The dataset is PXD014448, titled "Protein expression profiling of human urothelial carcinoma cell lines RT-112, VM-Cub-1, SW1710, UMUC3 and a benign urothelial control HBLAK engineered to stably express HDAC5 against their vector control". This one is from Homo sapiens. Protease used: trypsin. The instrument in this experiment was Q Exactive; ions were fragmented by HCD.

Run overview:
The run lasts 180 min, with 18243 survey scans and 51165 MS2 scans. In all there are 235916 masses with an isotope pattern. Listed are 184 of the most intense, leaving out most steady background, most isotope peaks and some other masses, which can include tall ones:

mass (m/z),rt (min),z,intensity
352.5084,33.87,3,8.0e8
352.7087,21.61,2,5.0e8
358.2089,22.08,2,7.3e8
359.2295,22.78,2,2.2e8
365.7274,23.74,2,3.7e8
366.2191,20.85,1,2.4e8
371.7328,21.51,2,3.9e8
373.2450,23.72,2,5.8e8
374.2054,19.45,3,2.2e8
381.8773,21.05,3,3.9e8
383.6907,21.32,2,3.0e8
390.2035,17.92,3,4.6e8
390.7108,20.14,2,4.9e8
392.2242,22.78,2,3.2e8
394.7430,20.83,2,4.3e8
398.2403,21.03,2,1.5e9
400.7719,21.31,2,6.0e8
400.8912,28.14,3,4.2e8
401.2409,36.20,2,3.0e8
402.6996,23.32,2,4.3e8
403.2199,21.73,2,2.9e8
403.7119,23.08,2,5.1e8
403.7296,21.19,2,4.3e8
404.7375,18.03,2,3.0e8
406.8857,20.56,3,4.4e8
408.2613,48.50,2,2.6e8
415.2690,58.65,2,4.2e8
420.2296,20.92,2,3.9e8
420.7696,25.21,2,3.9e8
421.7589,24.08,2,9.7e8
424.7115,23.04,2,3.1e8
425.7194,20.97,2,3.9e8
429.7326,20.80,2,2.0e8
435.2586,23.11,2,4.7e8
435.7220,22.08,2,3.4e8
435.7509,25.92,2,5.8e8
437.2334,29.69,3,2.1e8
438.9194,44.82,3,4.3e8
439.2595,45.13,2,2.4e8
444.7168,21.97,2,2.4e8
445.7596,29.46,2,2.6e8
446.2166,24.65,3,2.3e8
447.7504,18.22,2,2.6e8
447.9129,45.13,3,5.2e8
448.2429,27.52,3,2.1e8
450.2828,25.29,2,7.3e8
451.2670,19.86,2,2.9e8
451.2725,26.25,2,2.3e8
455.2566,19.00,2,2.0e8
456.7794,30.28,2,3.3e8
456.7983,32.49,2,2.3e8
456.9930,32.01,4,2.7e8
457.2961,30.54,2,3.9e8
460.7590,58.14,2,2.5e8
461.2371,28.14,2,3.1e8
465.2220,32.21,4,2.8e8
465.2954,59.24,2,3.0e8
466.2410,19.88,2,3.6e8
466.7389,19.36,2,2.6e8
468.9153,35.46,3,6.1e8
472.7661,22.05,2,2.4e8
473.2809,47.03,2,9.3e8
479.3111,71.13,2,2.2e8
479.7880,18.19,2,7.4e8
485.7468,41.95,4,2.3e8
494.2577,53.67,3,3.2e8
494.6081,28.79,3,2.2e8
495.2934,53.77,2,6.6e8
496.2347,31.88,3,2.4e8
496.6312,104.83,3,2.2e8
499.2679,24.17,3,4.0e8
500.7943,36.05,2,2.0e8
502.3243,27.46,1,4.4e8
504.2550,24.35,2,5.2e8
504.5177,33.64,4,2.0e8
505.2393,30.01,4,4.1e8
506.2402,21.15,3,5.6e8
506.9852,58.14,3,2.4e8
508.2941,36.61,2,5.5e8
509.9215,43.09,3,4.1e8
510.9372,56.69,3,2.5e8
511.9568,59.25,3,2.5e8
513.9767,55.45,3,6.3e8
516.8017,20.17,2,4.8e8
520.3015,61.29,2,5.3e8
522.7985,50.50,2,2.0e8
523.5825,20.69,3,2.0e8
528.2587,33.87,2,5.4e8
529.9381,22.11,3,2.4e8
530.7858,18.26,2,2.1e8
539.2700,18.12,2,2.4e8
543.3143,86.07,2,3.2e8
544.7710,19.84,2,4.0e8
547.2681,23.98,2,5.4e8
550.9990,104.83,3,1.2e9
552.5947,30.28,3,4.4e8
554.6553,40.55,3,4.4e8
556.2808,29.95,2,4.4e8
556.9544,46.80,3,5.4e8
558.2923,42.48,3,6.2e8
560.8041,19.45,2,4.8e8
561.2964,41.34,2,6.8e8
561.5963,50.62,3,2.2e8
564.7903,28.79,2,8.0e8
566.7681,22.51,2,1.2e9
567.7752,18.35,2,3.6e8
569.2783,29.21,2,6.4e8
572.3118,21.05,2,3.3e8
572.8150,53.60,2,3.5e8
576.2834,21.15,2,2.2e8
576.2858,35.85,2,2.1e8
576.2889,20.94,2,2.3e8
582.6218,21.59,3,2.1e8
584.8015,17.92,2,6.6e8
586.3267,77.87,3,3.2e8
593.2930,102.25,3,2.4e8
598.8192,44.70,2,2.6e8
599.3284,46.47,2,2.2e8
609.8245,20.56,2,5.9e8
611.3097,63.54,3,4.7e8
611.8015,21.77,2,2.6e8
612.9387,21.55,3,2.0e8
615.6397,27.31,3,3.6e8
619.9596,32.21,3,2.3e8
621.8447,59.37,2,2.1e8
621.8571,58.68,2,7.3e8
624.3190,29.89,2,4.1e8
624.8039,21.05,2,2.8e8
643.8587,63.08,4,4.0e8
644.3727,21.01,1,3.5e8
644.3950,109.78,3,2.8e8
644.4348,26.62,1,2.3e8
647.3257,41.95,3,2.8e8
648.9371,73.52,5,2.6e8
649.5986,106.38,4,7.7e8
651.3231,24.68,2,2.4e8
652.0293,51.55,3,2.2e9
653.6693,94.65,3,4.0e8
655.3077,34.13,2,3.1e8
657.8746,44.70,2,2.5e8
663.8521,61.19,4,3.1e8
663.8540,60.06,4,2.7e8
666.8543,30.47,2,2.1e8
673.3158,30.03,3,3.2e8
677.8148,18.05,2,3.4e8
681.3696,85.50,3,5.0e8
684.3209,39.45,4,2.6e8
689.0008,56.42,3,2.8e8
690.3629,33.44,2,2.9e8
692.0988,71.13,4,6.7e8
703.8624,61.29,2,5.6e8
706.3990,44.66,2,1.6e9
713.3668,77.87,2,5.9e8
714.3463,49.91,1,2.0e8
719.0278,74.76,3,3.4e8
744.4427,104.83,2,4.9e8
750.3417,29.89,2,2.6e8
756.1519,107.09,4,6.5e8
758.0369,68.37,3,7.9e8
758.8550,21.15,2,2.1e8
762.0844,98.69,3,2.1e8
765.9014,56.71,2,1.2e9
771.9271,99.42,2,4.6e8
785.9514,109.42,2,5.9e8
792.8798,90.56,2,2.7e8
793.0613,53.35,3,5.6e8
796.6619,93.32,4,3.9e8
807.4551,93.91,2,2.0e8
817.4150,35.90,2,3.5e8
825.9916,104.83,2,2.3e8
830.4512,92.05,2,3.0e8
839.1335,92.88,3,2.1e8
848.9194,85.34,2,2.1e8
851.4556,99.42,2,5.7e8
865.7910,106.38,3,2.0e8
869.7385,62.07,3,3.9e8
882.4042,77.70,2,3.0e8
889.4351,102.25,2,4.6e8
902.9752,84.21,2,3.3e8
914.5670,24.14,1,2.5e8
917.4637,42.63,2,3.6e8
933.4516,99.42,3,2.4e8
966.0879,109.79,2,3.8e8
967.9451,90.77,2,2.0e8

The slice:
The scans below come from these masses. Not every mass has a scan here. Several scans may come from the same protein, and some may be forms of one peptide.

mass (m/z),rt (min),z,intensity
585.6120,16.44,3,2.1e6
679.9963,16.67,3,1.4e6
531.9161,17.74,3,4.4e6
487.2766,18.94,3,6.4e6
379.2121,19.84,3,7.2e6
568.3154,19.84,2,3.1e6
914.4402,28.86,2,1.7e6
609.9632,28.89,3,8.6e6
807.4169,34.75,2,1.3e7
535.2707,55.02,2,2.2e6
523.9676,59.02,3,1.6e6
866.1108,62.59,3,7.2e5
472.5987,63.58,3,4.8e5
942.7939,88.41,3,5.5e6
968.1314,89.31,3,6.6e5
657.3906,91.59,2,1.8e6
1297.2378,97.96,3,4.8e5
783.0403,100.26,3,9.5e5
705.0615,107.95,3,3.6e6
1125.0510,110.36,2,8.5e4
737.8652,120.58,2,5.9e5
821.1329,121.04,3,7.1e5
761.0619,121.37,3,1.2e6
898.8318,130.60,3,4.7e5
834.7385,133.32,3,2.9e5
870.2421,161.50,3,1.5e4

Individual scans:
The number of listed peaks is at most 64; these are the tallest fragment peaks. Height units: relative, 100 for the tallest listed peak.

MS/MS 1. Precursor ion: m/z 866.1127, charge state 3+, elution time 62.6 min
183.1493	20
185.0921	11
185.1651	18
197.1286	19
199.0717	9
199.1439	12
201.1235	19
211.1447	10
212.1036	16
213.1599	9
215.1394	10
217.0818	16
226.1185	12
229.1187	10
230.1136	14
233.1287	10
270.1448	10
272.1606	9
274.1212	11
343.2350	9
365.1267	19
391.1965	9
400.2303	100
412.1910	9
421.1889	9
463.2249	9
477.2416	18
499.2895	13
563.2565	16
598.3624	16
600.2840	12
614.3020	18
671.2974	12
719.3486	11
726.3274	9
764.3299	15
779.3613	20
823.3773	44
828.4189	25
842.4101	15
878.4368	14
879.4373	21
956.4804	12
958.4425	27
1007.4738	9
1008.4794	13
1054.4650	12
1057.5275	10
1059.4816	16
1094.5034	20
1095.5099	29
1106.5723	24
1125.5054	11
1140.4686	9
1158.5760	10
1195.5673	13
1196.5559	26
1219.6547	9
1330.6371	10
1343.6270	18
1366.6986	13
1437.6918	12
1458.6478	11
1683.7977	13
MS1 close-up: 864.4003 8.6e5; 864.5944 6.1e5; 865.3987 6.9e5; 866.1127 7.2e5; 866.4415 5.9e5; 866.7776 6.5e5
Marked peaks: [(463.2249, "y4"), (600.2840, "y5 +H"), (1343.6270, "y12"), (1683.7977, "y16"), (842.4101, "y16^2+"), (199.1439, "b2 +VV"), (1095.5099, "y10-18")]
Top hit: VVTQLTGTLPSGVTEDDVAIHSNSR (confidence 0.60) / anything else (confidence 0.40)
From: BCAS3 microtubule associated cell migration factor (BCAS3, Q9H6U6), if the peptide is right

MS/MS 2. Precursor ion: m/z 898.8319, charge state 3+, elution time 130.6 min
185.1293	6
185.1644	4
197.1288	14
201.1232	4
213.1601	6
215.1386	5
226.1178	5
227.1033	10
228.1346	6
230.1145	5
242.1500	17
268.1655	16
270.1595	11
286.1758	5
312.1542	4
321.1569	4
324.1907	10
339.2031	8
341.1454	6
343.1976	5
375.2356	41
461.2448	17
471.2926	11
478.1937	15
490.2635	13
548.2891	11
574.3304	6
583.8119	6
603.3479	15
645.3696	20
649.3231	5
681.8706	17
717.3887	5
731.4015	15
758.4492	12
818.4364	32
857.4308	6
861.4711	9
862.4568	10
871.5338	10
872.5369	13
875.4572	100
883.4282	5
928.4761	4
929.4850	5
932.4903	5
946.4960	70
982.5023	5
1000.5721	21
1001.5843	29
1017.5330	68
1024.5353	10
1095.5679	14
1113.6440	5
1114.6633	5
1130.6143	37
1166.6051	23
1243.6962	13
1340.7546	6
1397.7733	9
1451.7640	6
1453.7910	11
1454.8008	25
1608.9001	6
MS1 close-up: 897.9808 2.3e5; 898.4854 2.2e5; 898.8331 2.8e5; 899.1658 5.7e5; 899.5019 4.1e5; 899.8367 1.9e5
Marked peaks: [(375.2356, "y3 +TVR"), (490.2635, "y4 +D"), (603.3479, "y5 +L"), (731.4015, "y6 +Q"), (818.4364, "y7 +S"), (875.4572, "y8 +G"), (946.4960, "y9 +A"), (1017.5330, "y10 +A"), (1130.6143, "y11 +L"), (1243.6962, "y12 +L"), (213.1601, "b2 +LV"), (861.4711, "b7"), (1024.5353, "b8 +Y"), (1095.5679, "b9 +A"), (548.2891, "b9^2+"), (1166.6051, "b10 +A"), (583.8119, "b10^2+"), (1451.7640, "b13 +LTA"), (928.4761, "y9-18"), (1397.7733, "y14-18"), (681.8706, "b12-18^2+"), (717.3887, "b13-18^2+"), (185.1644, "a2"), (185.1293, "int AL"), (197.1288, "int LT-18"), (201.1232, "int TV"), (215.1386, "int LT"), (242.1500, "int QL"), (268.1655, "int ALT-18"), (286.1758, "int ALT"), (929.4850, "y9-18 isotope")]
Top hit: LVKYDELYAALTALLAAGSQLDTVR (confidence 0.99)
From: E3 ubiquitin-protein ligase UBR4 (UBR4, Q5T4S7)

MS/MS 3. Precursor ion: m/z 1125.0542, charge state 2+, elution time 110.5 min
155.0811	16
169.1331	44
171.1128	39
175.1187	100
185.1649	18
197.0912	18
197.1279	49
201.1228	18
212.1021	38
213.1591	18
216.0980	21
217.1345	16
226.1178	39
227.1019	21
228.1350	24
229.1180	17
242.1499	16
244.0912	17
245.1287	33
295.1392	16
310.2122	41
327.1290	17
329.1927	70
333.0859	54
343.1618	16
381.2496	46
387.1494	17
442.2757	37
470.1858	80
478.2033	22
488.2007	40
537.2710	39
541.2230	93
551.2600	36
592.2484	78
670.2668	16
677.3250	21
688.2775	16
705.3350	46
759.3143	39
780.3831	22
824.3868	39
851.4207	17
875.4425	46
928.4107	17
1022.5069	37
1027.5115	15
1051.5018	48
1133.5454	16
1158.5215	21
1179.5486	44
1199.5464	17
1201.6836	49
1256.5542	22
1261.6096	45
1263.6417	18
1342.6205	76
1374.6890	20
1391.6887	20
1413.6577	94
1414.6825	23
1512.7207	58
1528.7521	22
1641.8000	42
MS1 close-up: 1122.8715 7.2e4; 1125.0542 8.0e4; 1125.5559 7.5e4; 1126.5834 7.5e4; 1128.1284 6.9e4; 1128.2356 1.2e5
Marked peaks: [(478.2033, "y4"), (592.2484, "y5 +N"), (705.3350, "y6 +I"), (875.4425, "y8 +GL"), (1022.5069, "y9 +F"), (1263.6417, "y11 +IQ"), (1391.6887, "y12 +Q"), (216.0980, "b2 +(carb)-TA"), (488.2007, "b5 +NGT"), (688.2775, "b7 +AE"), (759.3143, "b8 +A"), (1374.6890, "b13"), (1133.5454, "y10-17"), (541.2230, "b6-18"), (670.2668, "b7-18"), (1413.6577, "b14-18"), (1414.6825, "b14-17")]
Top hit: (carb)-TANGTAEAVQIQFGLINC(cam)GNK (confidence 0.80) / anything else (confidence 0.20)
From: Fascin (FSCN1, Q16658), if the peptide is right

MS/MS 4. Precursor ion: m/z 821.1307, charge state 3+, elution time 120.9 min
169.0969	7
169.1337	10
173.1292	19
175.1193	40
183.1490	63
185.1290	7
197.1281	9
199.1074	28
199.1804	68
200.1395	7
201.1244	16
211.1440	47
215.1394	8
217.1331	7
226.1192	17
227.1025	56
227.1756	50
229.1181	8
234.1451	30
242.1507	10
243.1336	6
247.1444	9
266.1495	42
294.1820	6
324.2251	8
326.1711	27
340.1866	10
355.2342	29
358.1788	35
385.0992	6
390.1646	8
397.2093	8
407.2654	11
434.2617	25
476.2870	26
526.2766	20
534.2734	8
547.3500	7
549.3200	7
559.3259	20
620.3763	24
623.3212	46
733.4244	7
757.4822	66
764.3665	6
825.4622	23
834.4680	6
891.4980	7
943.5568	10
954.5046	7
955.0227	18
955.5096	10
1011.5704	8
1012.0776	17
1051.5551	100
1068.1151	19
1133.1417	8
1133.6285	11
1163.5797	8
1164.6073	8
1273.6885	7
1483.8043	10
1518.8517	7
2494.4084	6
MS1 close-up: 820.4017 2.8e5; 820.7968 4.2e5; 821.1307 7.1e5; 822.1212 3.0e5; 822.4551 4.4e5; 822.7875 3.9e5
Marked peaks: [(234.1451, "y2 +SK"), (434.2617, "y4 +TV"), (547.3500, "y5 +L"), (757.4822, "y7 +PL"), (943.5568, "y8 +W"), (1273.6885, "y11 +DTN"), (1483.8043, "y13 +PL"), (227.1756, "b2 +LL"), (355.2342, "b3 +Q"), (620.3763, "b6 +PPA"), (199.1804, "a2"), (266.1495, "int PPA"), (326.1711, "int PLD"), (358.1788, "int PIM(ox)"), (476.2870, "int PPAPI"), (623.3212, "int PPAPIM(ox)")]
Top hit: LLQPPAPIM(ox)PLDTNWPLLTVSK via the M+1 peak (confidence 0.90)
From: Coatomer subunit alpha (COPA, P53621)

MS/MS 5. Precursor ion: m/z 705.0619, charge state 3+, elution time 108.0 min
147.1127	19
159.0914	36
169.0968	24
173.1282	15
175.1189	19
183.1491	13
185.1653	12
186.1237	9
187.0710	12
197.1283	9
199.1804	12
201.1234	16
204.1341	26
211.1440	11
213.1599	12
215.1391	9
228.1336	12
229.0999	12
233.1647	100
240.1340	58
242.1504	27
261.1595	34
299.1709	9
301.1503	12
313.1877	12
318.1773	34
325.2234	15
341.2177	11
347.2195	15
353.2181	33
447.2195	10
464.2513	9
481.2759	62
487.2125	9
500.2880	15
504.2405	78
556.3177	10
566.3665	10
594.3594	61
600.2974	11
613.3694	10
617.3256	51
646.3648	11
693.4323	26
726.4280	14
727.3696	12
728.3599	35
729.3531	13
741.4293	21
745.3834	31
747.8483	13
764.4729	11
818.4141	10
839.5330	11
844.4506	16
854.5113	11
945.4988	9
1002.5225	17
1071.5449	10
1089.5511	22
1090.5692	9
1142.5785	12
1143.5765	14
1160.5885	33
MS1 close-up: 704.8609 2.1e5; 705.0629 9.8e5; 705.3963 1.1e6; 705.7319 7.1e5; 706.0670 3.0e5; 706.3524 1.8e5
Marked peaks: [(147.1127, "y1 +K"), (204.1341, "y2 +G"), (318.1773, "y3 +N"), (447.2195, "y4 +E"), (504.2405, "y5 +G"), (617.3256, "y6 +L"), (745.3834, "y7 +Q"), (844.4506, "y8 +V"), (945.4988, "y9 +T"), (1002.5225, "y10 +G"), (1089.5511, "y11 +S"), (1160.5885, "y12 +A"), (261.1595, "b2 +IF"), (500.2880, "b5 +PAA"), (613.3694, "b6 +L"), (741.4293, "b7 +Q"), (854.5113, "b8 +L"), (186.1237, "y2-18"), (301.1503, "y3-17"), (487.2125, "y5-17"), (600.2974, "y6-17"), (727.3696, "y7-18"), (728.3599, "y7-17"), (464.2513, "y9-18^2+"), (1071.5449, "y11-18"), (1142.5785, "y12-18"), (233.1647, "a2"), (169.0968, "int PA"), (173.1282, "int TV-28"), (185.1653, "int LV-28"), (187.0710, "int GE"), (201.1234, "int TV"), (213.1599, "int LV"), (228.1336, "int VQ"), (240.1340, "int PAA"), (242.1504, "int LQ"), (299.1709, "int QLG"), (313.1877, "int ALQ"), (341.2177, "int QLV"), (353.2181, "int PAAL"), (481.2759, "int PAALQ"), (594.3594, "int PAALQL"), (1143.5765, "y12-18 isotope")]
Top hit: IFPAALQLVASGTVQLGENGK (confidence 0.99)
From: Trifunctional purine biosynthetic protein adenosine-3 (GART, P22102)

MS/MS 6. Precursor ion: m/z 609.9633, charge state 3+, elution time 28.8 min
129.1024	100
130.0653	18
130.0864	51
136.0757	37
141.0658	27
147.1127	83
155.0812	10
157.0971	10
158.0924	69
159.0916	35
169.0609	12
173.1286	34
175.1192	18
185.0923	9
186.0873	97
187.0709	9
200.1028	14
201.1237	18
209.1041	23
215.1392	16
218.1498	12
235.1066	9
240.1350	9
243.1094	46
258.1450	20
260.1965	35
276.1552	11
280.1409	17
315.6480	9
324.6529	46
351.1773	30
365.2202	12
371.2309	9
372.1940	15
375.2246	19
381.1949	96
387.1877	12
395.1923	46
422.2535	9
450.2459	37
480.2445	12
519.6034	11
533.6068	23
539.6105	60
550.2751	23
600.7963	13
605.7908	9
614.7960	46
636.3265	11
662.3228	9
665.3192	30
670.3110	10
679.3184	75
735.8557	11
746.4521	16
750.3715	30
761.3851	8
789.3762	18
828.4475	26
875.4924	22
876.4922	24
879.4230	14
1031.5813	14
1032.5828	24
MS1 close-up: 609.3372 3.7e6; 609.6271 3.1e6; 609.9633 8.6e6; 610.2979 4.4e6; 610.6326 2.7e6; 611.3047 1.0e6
Marked peaks: [(147.1127, "y1 +K"), (218.1498, "y2 +A"), (365.2202, "y3 +F"), (480.2445, "y4 +D"), (879.4230, "y8"), (209.1041, "b2 +AH"), (280.1409, "b3 +A"), (351.1773, "b4 +A"), (450.2459, "b5 +V"), (636.3265, "b6 +W"), (750.3715, "b7 +N"), (129.1024, "y1-18"), (130.0864, "y1-17"), (201.1237, "y2-17"), (662.3228, "y6-17"), (422.2535, "a5"), (159.0916, "imm W")]
Top hit: AHAAVWNAQEAQADFAK (confidence 0.99)
From: AH receptor-interacting protein (AIP, O00170)

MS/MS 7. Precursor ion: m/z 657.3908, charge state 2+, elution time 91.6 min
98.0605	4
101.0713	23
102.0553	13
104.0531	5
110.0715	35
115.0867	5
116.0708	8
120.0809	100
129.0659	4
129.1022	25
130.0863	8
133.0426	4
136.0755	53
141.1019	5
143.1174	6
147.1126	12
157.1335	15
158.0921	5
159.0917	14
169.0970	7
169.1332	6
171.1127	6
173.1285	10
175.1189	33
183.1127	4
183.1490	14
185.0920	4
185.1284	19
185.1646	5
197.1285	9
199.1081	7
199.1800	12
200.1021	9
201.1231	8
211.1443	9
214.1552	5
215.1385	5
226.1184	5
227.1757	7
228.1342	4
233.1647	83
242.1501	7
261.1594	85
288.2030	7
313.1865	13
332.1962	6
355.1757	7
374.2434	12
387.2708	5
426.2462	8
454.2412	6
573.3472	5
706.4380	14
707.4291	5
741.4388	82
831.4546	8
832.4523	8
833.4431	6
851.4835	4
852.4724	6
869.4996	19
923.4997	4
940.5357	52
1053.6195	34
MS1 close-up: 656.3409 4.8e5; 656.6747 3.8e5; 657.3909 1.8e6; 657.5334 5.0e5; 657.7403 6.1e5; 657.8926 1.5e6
Marked peaks: [(175.1189, "y1 +R"), (288.2030, "y2 +L"), (387.2708, "y3 +V"), (869.4996, "y7"), (940.5357, "y8 +A"), (1053.6195, "y9 +I"), (261.1594, "b2 +IF"), (374.2434, "b3 +I"), (158.0921, "y1-17"), (852.4724, "y7-17"), (233.1647, "a2"), (141.1019, "int PA-28"), (157.1335, "int IA-28"), (169.0970, "int PA"), (185.1284, "int IA"), (200.1021, "int AQ"), (226.1184, "int QP"), (313.1865, "int IAQ"), (332.1962, "int FIA"), (355.1757, "int PAW"), (454.2412, "int PAWV"), (101.0713, "imm Q"), (120.0809, "imm F"), (159.0917, "imm W")]
Top hit: IFIAQPAWVLR (confidence 0.99)
From: DnaJ homolog subfamily C member 13 (DNAJC13, O75165)

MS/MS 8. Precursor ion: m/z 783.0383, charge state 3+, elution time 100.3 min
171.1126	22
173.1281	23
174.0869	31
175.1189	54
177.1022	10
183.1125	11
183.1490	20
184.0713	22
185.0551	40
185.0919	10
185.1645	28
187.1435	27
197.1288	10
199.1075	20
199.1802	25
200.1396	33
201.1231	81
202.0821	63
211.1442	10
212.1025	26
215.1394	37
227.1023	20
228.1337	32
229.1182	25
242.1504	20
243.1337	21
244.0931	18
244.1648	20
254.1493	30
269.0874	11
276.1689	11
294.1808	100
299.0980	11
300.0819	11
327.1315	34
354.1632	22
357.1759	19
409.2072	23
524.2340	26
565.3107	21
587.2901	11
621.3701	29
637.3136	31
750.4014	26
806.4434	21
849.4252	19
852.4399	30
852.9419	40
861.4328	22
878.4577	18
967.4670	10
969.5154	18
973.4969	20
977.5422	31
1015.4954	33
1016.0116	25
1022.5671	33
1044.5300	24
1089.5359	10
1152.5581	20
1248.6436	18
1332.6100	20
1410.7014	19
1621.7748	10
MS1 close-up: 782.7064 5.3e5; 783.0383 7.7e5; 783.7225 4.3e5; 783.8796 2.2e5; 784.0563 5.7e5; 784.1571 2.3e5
Marked peaks: [(294.1808, "y2 +FK"), (409.2072, "y3 +D"), (524.2340, "y4 +D"), (637.3136, "y5 +L"), (750.4014, "y6 +L"), (878.4577, "y7 +Q"), (967.4670, "y16^2+"), (202.0821, "b2 +NS"), (276.1689, "y2-18"), (861.4328, "y7-17"), (184.0713, "b2-18"), (185.0551, "b2-17"), (299.0980, "b3-18"), (300.0819, "b3-17"), (174.0869, "a2"), (327.1315, "int DPN")]
Top hit: NSDPNDPN(deam)REMVVQLLDDFK (confidence 0.40) / NSDPN(deam)DPNREMVVQLLDDFK (confidence 0.40) / NSDPNDPNREMVVQLLDDFK via the M+1 peak (confidence 0.15)
From: SRSF protein kinase 1 (SRPK1, Q96SB4)

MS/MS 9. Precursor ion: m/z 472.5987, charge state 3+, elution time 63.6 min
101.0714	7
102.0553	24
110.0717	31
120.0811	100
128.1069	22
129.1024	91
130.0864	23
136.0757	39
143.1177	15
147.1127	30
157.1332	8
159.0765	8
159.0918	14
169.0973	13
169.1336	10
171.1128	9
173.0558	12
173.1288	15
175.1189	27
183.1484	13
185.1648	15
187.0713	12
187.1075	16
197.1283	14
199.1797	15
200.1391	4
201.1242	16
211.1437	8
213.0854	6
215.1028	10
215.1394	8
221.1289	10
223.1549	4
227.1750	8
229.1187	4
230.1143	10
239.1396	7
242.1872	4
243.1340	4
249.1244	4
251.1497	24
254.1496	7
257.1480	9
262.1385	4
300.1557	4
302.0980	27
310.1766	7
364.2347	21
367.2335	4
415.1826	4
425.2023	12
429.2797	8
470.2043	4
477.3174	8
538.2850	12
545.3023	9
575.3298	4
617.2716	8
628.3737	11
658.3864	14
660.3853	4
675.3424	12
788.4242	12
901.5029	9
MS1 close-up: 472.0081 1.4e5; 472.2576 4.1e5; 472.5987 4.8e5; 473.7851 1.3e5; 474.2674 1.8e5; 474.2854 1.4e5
Marked peaks: [(147.1127, "y1 +K"), (788.4242, "y7"), (901.5029, "y8 +L"), (201.1242, "b2 +LS"), (628.3737, "b6"), (129.1024, "y1-18"), (130.0864, "y1-17"), (173.1288, "a2"), (101.0714, "imm Q")]
Top hit: LSSLNLTNQALNK (confidence 0.90)
From: C2 domain-containing protein 5 (C2CD5, Q86YS7)

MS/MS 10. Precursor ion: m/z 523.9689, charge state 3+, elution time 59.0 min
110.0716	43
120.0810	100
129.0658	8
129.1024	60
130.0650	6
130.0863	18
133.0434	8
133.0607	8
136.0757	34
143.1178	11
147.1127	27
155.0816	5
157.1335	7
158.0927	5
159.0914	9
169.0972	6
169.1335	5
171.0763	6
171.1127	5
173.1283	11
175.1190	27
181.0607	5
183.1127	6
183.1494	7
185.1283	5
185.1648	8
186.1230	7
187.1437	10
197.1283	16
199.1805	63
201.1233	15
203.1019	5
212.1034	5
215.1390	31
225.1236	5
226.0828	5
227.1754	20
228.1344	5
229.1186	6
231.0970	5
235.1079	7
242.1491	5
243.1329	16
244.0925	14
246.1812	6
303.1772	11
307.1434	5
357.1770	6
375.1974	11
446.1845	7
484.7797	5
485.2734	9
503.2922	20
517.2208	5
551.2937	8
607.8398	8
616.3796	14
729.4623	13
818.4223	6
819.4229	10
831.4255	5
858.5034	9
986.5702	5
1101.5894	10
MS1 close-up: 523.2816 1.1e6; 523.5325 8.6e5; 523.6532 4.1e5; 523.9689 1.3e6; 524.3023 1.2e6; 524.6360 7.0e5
Marked peaks: [(175.1190, "y1 +R"), (375.1974, "y3 +AE"), (503.2922, "y4 +K"), (616.3796, "y5 +I"), (729.4623, "y6 +L"), (858.5034, "y7 +E"), (986.5702, "y8 +Q"), (1101.5894, "y9 +D"), (551.2937, "y9^2+"), (607.8398, "y10^2+ +L"), (227.1754, "b2 +IL"), (158.0927, "y1-17"), (484.7797, "y8-18^2+"), (199.1805, "a2"), (357.1770, "int LDQ")]
Top hit: ILELDQELIKAER (confidence 0.99)
From: DNA repair protein RAD50 (RAD50, Q92878)

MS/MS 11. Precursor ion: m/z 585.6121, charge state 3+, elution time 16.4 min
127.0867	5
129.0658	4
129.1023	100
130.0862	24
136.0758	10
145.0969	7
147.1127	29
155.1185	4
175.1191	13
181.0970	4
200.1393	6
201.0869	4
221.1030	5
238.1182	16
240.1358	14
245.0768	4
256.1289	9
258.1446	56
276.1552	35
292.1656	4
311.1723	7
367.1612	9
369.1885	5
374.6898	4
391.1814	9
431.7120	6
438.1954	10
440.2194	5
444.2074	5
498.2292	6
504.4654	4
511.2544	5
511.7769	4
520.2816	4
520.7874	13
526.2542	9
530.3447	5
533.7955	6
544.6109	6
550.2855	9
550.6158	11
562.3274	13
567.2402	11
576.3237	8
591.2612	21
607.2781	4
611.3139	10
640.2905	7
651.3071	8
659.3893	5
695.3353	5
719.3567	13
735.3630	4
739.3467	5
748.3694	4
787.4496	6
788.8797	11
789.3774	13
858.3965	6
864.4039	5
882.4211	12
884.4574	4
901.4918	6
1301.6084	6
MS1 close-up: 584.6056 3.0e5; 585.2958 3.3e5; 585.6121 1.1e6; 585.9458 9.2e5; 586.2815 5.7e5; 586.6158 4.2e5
Marked peaks: none made
Top hit: no confident match

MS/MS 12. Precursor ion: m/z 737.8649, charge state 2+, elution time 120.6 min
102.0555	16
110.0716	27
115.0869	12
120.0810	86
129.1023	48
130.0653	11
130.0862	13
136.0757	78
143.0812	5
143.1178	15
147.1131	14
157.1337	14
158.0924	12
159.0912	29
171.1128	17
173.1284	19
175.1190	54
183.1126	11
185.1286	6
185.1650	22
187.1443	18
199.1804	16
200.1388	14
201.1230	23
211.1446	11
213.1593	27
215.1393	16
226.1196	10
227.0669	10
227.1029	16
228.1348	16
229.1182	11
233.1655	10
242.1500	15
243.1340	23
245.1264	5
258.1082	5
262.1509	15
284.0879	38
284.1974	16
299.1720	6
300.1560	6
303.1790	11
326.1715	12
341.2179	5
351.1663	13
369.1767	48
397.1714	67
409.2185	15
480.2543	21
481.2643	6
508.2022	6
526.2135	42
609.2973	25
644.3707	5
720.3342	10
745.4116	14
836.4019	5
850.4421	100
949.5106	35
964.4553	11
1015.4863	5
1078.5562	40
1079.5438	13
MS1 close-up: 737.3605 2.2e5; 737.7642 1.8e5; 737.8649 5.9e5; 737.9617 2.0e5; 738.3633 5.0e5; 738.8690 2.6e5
Marked peaks: [(175.1190, "y1 +R"), (262.1509, "y2 +S"), (409.2185, "y3 +F"), (480.2543, "y4 +A"), (609.2973, "y5 +E"), (850.4421, "y7 +LQ"), (949.5106, "y8 +V"), (1078.5562, "y9 +E"), (227.0669, "b2 +EN(-nh3)"), (284.0879, "b3 +G"), (397.1714, "b4 +L"), (526.2135, "b5 +E"), (158.0924, "y1-17"), (245.1264, "y2-17"), (720.3342, "y6-17"), (508.2022, "b5-18"), (102.0555, "a1"), (369.1767, "a4"), (143.1178, "int GL-28"), (171.1128, "int GL"), (185.1650, "int VL-28"), (201.1230, "int EV-28"), (213.1593, "int VL"), (215.1393, "int LE-28"), (229.1182, "int EV"), (242.1500, "int LQ"), (243.1340, "int LE"), (258.1082, "int QE"), (300.1560, "int GLE"), (341.2179, "int VLQ"), (120.0810, "imm F")]
Top hit: EN(-nh3)GLEVLQEAFSR (confidence 0.70) / anything else (confidence 0.30)
From: DnaJ homolog subfamily C member 13 (DNAJC13, O75165), if the peptide is right

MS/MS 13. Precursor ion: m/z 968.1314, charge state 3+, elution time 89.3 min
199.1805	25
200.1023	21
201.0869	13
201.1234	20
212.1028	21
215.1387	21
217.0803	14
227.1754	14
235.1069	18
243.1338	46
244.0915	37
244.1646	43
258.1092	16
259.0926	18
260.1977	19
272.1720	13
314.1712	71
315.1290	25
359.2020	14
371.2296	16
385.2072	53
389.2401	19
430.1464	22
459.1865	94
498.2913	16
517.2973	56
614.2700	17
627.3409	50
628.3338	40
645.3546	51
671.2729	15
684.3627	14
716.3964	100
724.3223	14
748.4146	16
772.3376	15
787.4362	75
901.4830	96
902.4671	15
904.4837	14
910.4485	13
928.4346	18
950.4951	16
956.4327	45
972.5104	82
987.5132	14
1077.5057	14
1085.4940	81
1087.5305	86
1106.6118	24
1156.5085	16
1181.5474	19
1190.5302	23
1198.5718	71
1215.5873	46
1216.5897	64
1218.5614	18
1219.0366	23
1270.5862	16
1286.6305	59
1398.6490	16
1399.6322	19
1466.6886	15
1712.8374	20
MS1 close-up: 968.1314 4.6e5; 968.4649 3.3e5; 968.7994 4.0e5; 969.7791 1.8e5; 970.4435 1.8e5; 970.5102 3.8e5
Marked peaks: [(260.1977, "y2 +LK"), (389.2401, "y3 +E"), (517.2973, "y4 +Q"), (645.3546, "y5 +Q"), (716.3964, "y6 +A"), (787.4362, "y7 +A"), (901.4830, "y8 +N"), (972.5104, "y9 +A"), (1087.5305, "y10 +D"), (1215.5873, "y11 +Q"), (1286.6305, "y12 +A"), (1712.8374, "y16"), (314.1712, "b3 +ALE"), (385.2072, "b4 +A"), (498.2913, "b5 +L"), (627.3409, "b6 +E"), (1190.5302, "b10"), (371.2296, "y3-18"), (628.3338, "y5-17"), (1198.5718, "y11-17"), (200.1023, "int AQ"), (201.0869, "int EA"), (215.1387, "int TL"), (217.0803, "int DT"), (243.1338, "int LE"), (244.0915, "int QD"), (258.1092, "int QE"), (315.1290, "int AQD"), (1216.5897, "y11 isotope")]
Top hit: ALEALEPM(cam)YDPDTLAQDANAAQQELK (confidence 0.45) / ALEALE(cam)PMYDPDTLAQDANAAQQELK (confidence 0.05) / anything else (confidence 0.50)
From: General transcription factor 3C polypeptide 3 (GTF3C3, Q9Y5Q9), if the peptide is right

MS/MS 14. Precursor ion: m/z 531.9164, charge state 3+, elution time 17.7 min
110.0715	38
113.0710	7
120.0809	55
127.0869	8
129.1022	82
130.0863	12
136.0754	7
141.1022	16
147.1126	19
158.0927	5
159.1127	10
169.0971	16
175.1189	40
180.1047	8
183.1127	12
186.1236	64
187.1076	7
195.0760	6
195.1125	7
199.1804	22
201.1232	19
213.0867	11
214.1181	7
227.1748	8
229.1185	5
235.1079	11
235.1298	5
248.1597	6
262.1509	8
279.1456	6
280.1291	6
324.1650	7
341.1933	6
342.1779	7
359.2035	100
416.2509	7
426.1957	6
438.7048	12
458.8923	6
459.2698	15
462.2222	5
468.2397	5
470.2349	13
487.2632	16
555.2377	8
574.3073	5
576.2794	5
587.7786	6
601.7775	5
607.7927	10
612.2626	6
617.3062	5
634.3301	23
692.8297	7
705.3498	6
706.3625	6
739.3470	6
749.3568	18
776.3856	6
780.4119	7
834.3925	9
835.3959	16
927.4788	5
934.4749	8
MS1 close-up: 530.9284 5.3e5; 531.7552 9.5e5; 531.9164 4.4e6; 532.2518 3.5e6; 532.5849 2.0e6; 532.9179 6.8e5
Marked peaks: none made
Top hit: unknown

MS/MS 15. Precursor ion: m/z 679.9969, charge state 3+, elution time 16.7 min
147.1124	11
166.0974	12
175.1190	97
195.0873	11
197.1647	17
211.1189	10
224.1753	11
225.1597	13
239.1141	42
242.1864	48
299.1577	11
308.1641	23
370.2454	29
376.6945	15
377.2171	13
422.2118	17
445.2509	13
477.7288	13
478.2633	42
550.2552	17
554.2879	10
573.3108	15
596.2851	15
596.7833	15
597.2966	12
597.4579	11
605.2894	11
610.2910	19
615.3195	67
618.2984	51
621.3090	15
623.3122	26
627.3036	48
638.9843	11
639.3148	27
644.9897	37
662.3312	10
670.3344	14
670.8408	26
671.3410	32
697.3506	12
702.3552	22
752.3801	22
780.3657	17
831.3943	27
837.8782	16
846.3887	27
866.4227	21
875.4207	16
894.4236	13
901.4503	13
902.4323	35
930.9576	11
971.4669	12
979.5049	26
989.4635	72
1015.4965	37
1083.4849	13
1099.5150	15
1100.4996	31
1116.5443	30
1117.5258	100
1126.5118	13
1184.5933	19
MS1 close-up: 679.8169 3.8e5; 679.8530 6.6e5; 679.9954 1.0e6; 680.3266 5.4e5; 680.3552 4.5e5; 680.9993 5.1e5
Marked peaks: [(175.1190, "y1 +R"), (377.2171, "y3 +TT"), (478.2633, "y4 +T"), (615.3195, "y5 +H"), (308.1641, "y5^2+"), (752.3801, "y6 +H"), (376.6945, "y6^2+"), (866.4227, "y7 +N"), (979.5049, "y8 +L"), (554.2879, "y9^2+ +Q"), (242.1864, "b2 +KL"), (831.3943, "b13^2+"), (299.1577, "y5-18^2+"), (610.2910, "y10-17^2+"), (224.1753, "b2-18"), (225.1597, "b2-17"), (597.2966, "b5-17")]
Top hit: KLDQEM(cam)EQLNHHTTTR (confidence 0.30) / (cam)-KLDQEMEQLNHHTTTR (confidence 0.20) / KLDQE(cam)MEQLNHHTTTR (confidence 0.10) / anything else (confidence 0.40)
From: DNA repair protein RAD50 (RAD50, Q92878), if the peptide is right

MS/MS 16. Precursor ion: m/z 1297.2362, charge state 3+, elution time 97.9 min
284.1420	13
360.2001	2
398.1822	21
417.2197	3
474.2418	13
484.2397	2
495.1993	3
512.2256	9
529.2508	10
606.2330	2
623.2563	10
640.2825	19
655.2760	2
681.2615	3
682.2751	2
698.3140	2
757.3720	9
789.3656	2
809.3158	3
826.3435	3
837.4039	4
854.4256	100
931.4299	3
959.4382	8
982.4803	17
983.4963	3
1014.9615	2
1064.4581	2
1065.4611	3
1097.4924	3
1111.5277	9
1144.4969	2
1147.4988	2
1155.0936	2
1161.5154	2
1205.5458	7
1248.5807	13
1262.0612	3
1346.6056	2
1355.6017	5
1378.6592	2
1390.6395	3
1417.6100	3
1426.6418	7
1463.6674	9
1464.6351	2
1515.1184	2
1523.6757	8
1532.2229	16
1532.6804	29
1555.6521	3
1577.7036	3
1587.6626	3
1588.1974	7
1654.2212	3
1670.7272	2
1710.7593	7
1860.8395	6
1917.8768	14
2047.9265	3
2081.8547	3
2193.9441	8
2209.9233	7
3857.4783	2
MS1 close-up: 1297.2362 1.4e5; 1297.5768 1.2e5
Marked peaks: [(360.2001, "y3 +GQR"), (417.2197, "y4 +G"), (474.2418, "y5 +G"), (757.3720, "y7 +PW"), (854.4256, "y8 +P"), (982.4803, "y9 +Q"), (1111.5277, "y10 +E"), (1248.5807, "y11 +H"), (1463.6674, "y13 +SQ"), (1577.7036, "y14 +N"), (789.3656, "y14^2+"), (1860.8395, "y16 +PW"), (1917.8768, "y17 +G"), (959.4382, "y17^2+"), (2193.9441, "y19 +FE"), (1097.4924, "y19^2+"), (1161.5154, "y20^2+ +Q"), (1355.6017, "y23^2+ +WN(deam)S"), (1426.6418, "y25^2+ +AA"), (1532.6804, "y27^2+ +PD"), (1710.7593, "y30^2+ +NNQ"), (826.3435, "b7"), (837.4039, "y8-17"), (1014.9615, "y18-18^2+"), (1346.6056, "y23-18^2+"), (1417.6100, "y25-18^2+"), (1523.6757, "y27-18^2+"), (1588.1974, "y28-17^2+"), (681.2615, "b6-17"), (809.3158, "b7-17"), (398.1822, "int PWN"), (512.2256, "int PWNN"), (640.2825, "int PWNNQ")]
Top hit: DAPWNNQPDAAWN(deam)SQFEGPWNSQHEQPPWGGGQR (confidence 0.65) / DAPWNNQPDAAWNSQ(deam)FEGPWNSQHEQPPWGGGQR (confidence 0.25)
From: Calcium homeostasis endoplasmic reticulum protein (CHERP, Q8IWX8)

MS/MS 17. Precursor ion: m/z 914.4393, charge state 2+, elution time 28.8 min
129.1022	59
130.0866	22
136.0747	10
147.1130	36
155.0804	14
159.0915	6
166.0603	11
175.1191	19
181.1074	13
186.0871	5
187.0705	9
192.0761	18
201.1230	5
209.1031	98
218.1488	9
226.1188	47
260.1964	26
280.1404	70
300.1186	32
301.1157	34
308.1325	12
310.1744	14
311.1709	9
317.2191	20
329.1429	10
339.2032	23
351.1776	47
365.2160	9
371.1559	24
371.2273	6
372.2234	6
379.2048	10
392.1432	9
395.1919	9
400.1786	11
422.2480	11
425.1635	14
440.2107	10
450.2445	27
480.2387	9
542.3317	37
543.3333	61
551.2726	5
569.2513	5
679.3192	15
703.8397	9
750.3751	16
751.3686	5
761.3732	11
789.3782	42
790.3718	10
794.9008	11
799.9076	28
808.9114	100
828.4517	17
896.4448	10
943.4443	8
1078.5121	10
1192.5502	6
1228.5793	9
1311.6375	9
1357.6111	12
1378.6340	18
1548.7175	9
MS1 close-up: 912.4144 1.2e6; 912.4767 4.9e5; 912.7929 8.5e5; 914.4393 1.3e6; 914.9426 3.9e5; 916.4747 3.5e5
The same neutral mass as scan 6, in a different charge state and at about the same time. Recurring here: that scan's b3, b4, b5, b7, y1, y2, y3 and y4.
Marked peaks: [(147.1130, "y1 +K"), (218.1488, "y2 +A"), (365.2160, "y3 +F"), (480.2387, "y4 +D"), (551.2726, "y5 +A"), (440.2107, "y8^2+ +EAQ"), (1192.5502, "y11 +NAQ"), (1378.6340, "y12 +W"), (1548.7175, "y14 +AV"), (209.1031, "b2 +AH"), (280.1404, "b3 +A"), (351.1776, "b4 +A"), (450.2445, "b5 +V"), (750.3751, "b7 +WN"), (1078.5121, "b10 +AQE"), (129.1022, "y1-18"), (130.0866, "y1-17"), (201.1230, "y2-17"), (181.1074, "a2"), (422.2480, "a5"), (329.1429, "int AQE"), (379.2048, "int HAAV"), (400.1786, "int AQEA"), (159.0915, "imm W")]
Top hit: AHAAVWNAQEAQADFAK (confidence 0.99)
From: AH receptor-interacting protein (AIP, O00170)

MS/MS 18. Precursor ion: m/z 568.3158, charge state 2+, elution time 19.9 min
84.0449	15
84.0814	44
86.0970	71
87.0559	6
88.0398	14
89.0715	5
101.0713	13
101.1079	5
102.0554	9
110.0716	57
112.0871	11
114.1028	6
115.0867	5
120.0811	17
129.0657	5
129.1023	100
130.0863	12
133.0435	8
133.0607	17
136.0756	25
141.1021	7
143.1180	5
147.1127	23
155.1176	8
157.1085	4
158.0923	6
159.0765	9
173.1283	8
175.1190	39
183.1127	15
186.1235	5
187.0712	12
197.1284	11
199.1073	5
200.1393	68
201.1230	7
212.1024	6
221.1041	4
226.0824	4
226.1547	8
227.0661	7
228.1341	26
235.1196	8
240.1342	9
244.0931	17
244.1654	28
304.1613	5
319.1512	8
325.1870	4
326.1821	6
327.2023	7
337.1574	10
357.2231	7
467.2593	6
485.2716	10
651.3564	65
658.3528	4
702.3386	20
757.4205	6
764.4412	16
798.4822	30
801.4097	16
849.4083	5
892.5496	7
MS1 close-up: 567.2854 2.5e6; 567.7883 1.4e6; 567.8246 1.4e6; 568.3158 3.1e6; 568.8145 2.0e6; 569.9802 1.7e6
Marked peaks: [(175.1190, "y1 +R"), (304.1613, "y2 +E"), (651.3564, "y5 +PHL"), (326.1821, "y5^2+"), (764.4412, "y6 +L"), (244.0931, "b2 +DQ"), (485.2716, "b4 +KL"), (157.1085, "y1-18"), (158.0923, "y1-17"), (226.0824, "b2-18"), (227.0661, "b2-17"), (467.2593, "b4-18"), (88.0398, "a1"), (84.0449, "imm E-18"), (84.0814, "imm K-17"), (86.0970, "imm L/I"), (101.0713, "imm Q"), (101.1079, "imm K"), (102.0554, "imm E"), (110.0716, "imm H"), (112.0871, "imm R-17")]
Top hit: DQKLPHLER (confidence 0.99)
From: Trifunctional purine biosynthetic protein adenosine-3 (GART, P22102)

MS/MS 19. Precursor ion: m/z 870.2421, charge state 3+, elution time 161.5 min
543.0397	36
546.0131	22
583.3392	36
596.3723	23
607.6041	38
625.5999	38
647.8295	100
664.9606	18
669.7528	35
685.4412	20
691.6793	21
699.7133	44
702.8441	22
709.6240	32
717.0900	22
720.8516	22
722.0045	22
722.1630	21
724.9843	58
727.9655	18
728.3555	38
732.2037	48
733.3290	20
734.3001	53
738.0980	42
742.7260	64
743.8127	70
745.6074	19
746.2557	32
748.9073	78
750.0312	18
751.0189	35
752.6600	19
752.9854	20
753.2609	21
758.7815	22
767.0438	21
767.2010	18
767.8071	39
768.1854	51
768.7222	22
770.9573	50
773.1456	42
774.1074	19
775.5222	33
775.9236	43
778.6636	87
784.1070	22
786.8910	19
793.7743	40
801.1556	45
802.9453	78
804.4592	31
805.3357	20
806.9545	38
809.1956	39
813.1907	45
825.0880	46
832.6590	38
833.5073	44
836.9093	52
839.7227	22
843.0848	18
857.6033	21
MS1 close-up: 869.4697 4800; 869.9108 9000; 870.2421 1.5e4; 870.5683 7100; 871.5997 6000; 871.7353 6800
Marked peaks: none made
Top hit: no confident match

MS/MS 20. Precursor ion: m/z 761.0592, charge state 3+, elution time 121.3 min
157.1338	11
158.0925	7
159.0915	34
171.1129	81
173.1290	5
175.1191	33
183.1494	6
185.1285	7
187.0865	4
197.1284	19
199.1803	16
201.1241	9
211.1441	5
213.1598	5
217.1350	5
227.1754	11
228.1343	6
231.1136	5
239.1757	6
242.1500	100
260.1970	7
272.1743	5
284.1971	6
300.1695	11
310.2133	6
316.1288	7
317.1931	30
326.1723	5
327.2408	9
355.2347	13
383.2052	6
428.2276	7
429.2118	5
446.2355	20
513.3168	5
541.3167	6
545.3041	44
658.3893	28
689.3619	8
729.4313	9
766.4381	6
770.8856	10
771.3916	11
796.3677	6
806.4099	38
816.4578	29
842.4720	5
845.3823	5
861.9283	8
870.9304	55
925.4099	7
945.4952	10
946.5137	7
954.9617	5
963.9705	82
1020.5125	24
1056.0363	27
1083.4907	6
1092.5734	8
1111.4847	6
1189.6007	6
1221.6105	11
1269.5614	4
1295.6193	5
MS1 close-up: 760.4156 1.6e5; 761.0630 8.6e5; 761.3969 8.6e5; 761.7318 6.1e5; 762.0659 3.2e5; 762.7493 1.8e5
Marked peaks: [(175.1191, "y1 +R"), (317.1931, "y3 +AA"), (446.2355, "y4 +E"), (545.3041, "y5 +V"), (658.3893, "y6 +I"), (729.4313, "y7 +A"), (816.4578, "y8 +S"), (945.4952, "y9 +E"), (1092.5734, "y10 +F"), (1221.6105, "y11 +E"), (689.3619, "y12^2+ +R"), (770.8856, "y13^2+ +Y"), (806.4099, "y14^2+ +A"), (870.9304, "y15^2+ +E"), (963.9705, "y16^2+ +W"), (1020.5125, "y17^2+ +L"), (1056.0363, "y18^2+ +A"), (171.1129, "b2 +GL"), (242.1500, "b3 +A"), (355.2347, "b4 +L"), (541.3167, "b5 +W"), (1189.6007, "b10"), (158.0925, "y1-17"), (300.1695, "y3-17"), (428.2276, "y4-18"), (429.2118, "y4-17"), (861.9283, "y15-18^2+"), (954.9617, "y16-18^2+"), (327.2408, "a4"), (513.3168, "a5"), (157.1338, "int LA-28"), (185.1285, "int LA"), (213.1598, "int IV"), (284.1971, "int AIV"), (316.1288, "int WE"), (159.0915, "imm W"), (771.3916, "y13^2+ isotope")]
Top hit: GLALWEAYREFESAIVEAAR (confidence 0.99)
From: Spliceosome associated factor 3, U4/U6 recycling protein (SART3, Q15020)

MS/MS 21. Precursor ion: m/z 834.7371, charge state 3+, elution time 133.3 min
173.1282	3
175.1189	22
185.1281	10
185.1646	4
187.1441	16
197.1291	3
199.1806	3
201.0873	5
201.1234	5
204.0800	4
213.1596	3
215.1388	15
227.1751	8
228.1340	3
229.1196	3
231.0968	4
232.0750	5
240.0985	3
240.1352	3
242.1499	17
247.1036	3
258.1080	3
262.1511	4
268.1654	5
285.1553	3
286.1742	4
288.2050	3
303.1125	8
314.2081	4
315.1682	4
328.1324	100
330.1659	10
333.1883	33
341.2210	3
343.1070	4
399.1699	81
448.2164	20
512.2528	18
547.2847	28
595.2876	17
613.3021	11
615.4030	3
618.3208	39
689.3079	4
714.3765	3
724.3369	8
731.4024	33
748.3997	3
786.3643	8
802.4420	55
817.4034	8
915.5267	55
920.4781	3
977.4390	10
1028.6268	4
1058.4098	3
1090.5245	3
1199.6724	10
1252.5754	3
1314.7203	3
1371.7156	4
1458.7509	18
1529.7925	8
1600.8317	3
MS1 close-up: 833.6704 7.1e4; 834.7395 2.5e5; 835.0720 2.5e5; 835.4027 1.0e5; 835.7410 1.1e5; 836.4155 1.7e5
Marked peaks: [(175.1189, "y1 +R"), (262.1511, "y2 +S"), (333.1883, "y3 +A"), (448.2164, "y4 +D"), (547.2847, "y5 +V"), (618.3208, "y6 +A"), (731.4024, "y7 +L"), (802.4420, "y8 +A"), (915.5267, "y9 +L"), (1199.6724, "y12 +GNI"), (1371.7156, "y14 +GD"), (1458.7509, "y15 +S"), (1529.7925, "y16 +A"), (1600.8317, "y17 +A"), (328.1324, "b3 +C(pyrocam)LA"), (399.1699, "b4 +A"), (512.2528, "b5 +L"), (613.3021, "b6 +T"), (714.3765, "y7-17"), (595.2876, "b6-18"), (724.3369, "b7-18"), (185.1281, "int LA"), (187.1441, "int LT-28"), (197.1291, "int LT-18"), (199.1806, "int IL-28"), (204.0800, "int C(cam)A-28"), (215.1388, "int LT"), (227.1751, "int IL"), (228.1340, "int NI"), (231.0968, "int TE"), (232.0750, "int C(cam)A"), (268.1654, "int ALT-18"), (285.1553, "int GNI"), (286.1742, "int ALT"), (303.1125, "int C(cam)AA"), (341.2210, "int NIL")]
Top hit: C(pyrocam)LAALTEC(cam)AASGDGNILALAVDASR (confidence 0.70) / anything else (confidence 0.30)
From: Methylmalonyl-CoA mutase, mitochondrial (MMUT, P22033), if the peptide is right

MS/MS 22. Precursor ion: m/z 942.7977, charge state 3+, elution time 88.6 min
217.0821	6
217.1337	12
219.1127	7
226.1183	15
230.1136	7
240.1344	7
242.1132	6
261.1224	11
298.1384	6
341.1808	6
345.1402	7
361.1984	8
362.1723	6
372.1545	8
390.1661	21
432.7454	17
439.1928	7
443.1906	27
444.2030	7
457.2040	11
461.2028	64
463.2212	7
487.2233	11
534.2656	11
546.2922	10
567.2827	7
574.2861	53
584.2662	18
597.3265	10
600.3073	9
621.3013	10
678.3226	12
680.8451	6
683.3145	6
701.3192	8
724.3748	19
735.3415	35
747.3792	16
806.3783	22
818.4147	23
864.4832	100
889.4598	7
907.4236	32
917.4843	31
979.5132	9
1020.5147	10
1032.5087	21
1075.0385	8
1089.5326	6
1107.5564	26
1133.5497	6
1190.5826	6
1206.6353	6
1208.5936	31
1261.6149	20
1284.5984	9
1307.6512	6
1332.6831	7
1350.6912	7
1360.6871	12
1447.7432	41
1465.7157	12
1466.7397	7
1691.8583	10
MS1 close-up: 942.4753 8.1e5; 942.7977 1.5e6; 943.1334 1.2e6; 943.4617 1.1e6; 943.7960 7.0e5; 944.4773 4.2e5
Marked peaks: [(534.2656, "y5"), (621.3013, "y6 +S"), (678.3226, "y7 +G"), (735.3415, "y8 +G"), (806.3783, "y9 +A"), (907.4236, "y10 +T"), (1020.5147, "y11 +L"), (1107.5564, "y12 +S"), (1208.5936, "y13 +T"), (1307.6512, "y14 +V"), (1465.7157, "y16 +GT"), (487.2233, "b4"), (600.3073, "b5 +L"), (747.3792, "b6 +F"), (818.4147, "b7 +A"), (917.4843, "b8 +V"), (1032.5087, "b9 +D"), (1133.5497, "b10 +T"), (567.2827, "b10^2+"), (1261.6149, "b11 +Q"), (1360.6871, "b12 +V"), (680.8451, "b12^2+"), (1089.5326, "y12-18"), (1190.5826, "y13-18"), (1332.6831, "a12"), (217.0821, "int DT"), (219.1127, "int FA"), (230.1136, "int TQ"), (345.1402, "int DTQ")]
Top hit: SRQDLFAVDTQVGTVTSLTAGGSGGSWK via the M+1 peak (confidence 0.40) / anything else (confidence 0.60)
From: Acylamino-acid-releasing enzyme (APEH, P13798), if the peptide is right

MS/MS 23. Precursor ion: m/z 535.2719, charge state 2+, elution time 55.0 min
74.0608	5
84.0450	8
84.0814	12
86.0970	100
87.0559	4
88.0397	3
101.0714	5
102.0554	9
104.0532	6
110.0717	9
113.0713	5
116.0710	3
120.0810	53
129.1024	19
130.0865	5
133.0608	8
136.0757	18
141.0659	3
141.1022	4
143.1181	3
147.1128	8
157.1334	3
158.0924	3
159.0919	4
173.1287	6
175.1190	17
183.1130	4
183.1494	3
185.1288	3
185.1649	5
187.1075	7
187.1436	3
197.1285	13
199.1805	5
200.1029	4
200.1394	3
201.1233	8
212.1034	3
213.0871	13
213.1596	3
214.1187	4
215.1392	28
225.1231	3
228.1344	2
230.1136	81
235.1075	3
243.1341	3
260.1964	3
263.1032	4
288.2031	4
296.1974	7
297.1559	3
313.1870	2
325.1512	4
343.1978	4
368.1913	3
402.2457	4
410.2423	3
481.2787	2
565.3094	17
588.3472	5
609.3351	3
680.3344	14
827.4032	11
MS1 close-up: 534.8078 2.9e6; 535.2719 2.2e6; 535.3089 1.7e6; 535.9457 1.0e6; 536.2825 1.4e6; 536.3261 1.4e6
Marked peaks: [(175.1190, "y1 +R"), (288.2031, "y2 +L"), (402.2457, "y3 +N"), (565.3094, "y4 +Y"), (680.3344, "y5 +D"), (827.4032, "y6 +F"), (243.1341, "b2 +EL"), (158.0924, "y1-17"), (225.1231, "b2-18"), (102.0554, "a1"), (215.1392, "a2"), (200.1394, "int NL-28"), (228.1344, "int NL"), (235.1075, "int FD-28"), (263.1032, "int FD"), (84.0450, "imm E-18"), (86.0970, "imm L/I"), (87.0559, "imm N"), (88.0397, "imm D"), (120.0810, "imm F"), (136.0757, "imm Y")]
Top hit: ELFDYNLR (confidence 0.99)
From: E3 ubiquitin-protein ligase UBR4 (UBR4, Q5T4S7)

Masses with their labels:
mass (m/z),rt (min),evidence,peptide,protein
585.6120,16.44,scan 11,unlabelled,-
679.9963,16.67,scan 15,KLDQEM(cam)EQLNHHTTTR (only a guess),"RAD50, if the peptide is right"
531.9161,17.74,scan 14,unlabelled,-
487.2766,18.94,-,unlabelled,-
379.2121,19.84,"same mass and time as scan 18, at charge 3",DQKLPHLER,GART
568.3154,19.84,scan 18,DQKLPHLER,GART
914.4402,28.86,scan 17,AHAAVWNAQEAQADFAK,AIP
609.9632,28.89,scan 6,AHAAVWNAQEAQADFAK,AIP
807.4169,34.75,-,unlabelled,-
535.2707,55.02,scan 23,ELFDYNLR,UBR4
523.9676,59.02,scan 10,ILELDQELIKAER,RAD50
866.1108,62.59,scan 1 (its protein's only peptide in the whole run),VVTQLTGTLPSGVTEDDVAIHSNSR (uncertain),"BCAS3, if the peptide is right (rests on one peptide)"
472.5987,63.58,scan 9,LSSLNLTNQALNK,C2CD5
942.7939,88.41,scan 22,SRQDLFAVDTQVGTVTSLTAGGSGGSWK via the M+1 peak (only a guess),"APEH, if the peptide is right"
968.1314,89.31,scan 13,ALEALEPM(cam)YDPDTLAQDANAAQQELK (only a guess),"GTF3C3, if the peptide is right"
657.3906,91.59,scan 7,IFIAQPAWVLR,DNAJC13
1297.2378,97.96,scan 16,DAPWNNQPDAAWN(deam)SQFEGPWNSQHEQPPWGGGQR (site uncertain),CHERP
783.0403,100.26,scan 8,NSDPNDPN(deam)REMVVQLLDDFK (modification uncertain),SRPK1
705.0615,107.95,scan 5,IFPAALQLVASGTVQLGENGK,GART
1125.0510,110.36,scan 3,(carb)-TANGTAEAVQIQFGLINC(cam)GNK (uncertain),"FSCN1, if the peptide is right"
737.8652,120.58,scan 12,EN(-nh3)GLEVLQEAFSR (uncertain),"DNAJC13, if the peptide is right"
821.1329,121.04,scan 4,LLQPPAPIM(ox)PLDTNWPLLTVSK via the M+1 peak,COPA
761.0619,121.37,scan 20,GLALWEAYREFESAIVEAAR,SART3
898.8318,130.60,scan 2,LVKYDELYAALTALLAAGSQLDTVR,UBR4
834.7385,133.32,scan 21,C(pyrocam)LAALTEC(cam)AASGDGNILALAVDASR (uncertain),"MMUT, if the peptide is right"
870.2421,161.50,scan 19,unlabelled,-

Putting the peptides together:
- Scans 2 and 23: 2 peptides of E3 ubiquitin-protein ligase UBR4 (UBR4, Q5T4S7). These scans cover residues 960-984 and 3908-3915 of its 5183 residues.
- Scans 5 and 18: 2 peptides of Trifunctional purine biosynthetic protein adenosine-3 (GART, P22102). These scans cover residues 596-604 and 983-1003 of its 1010 residues.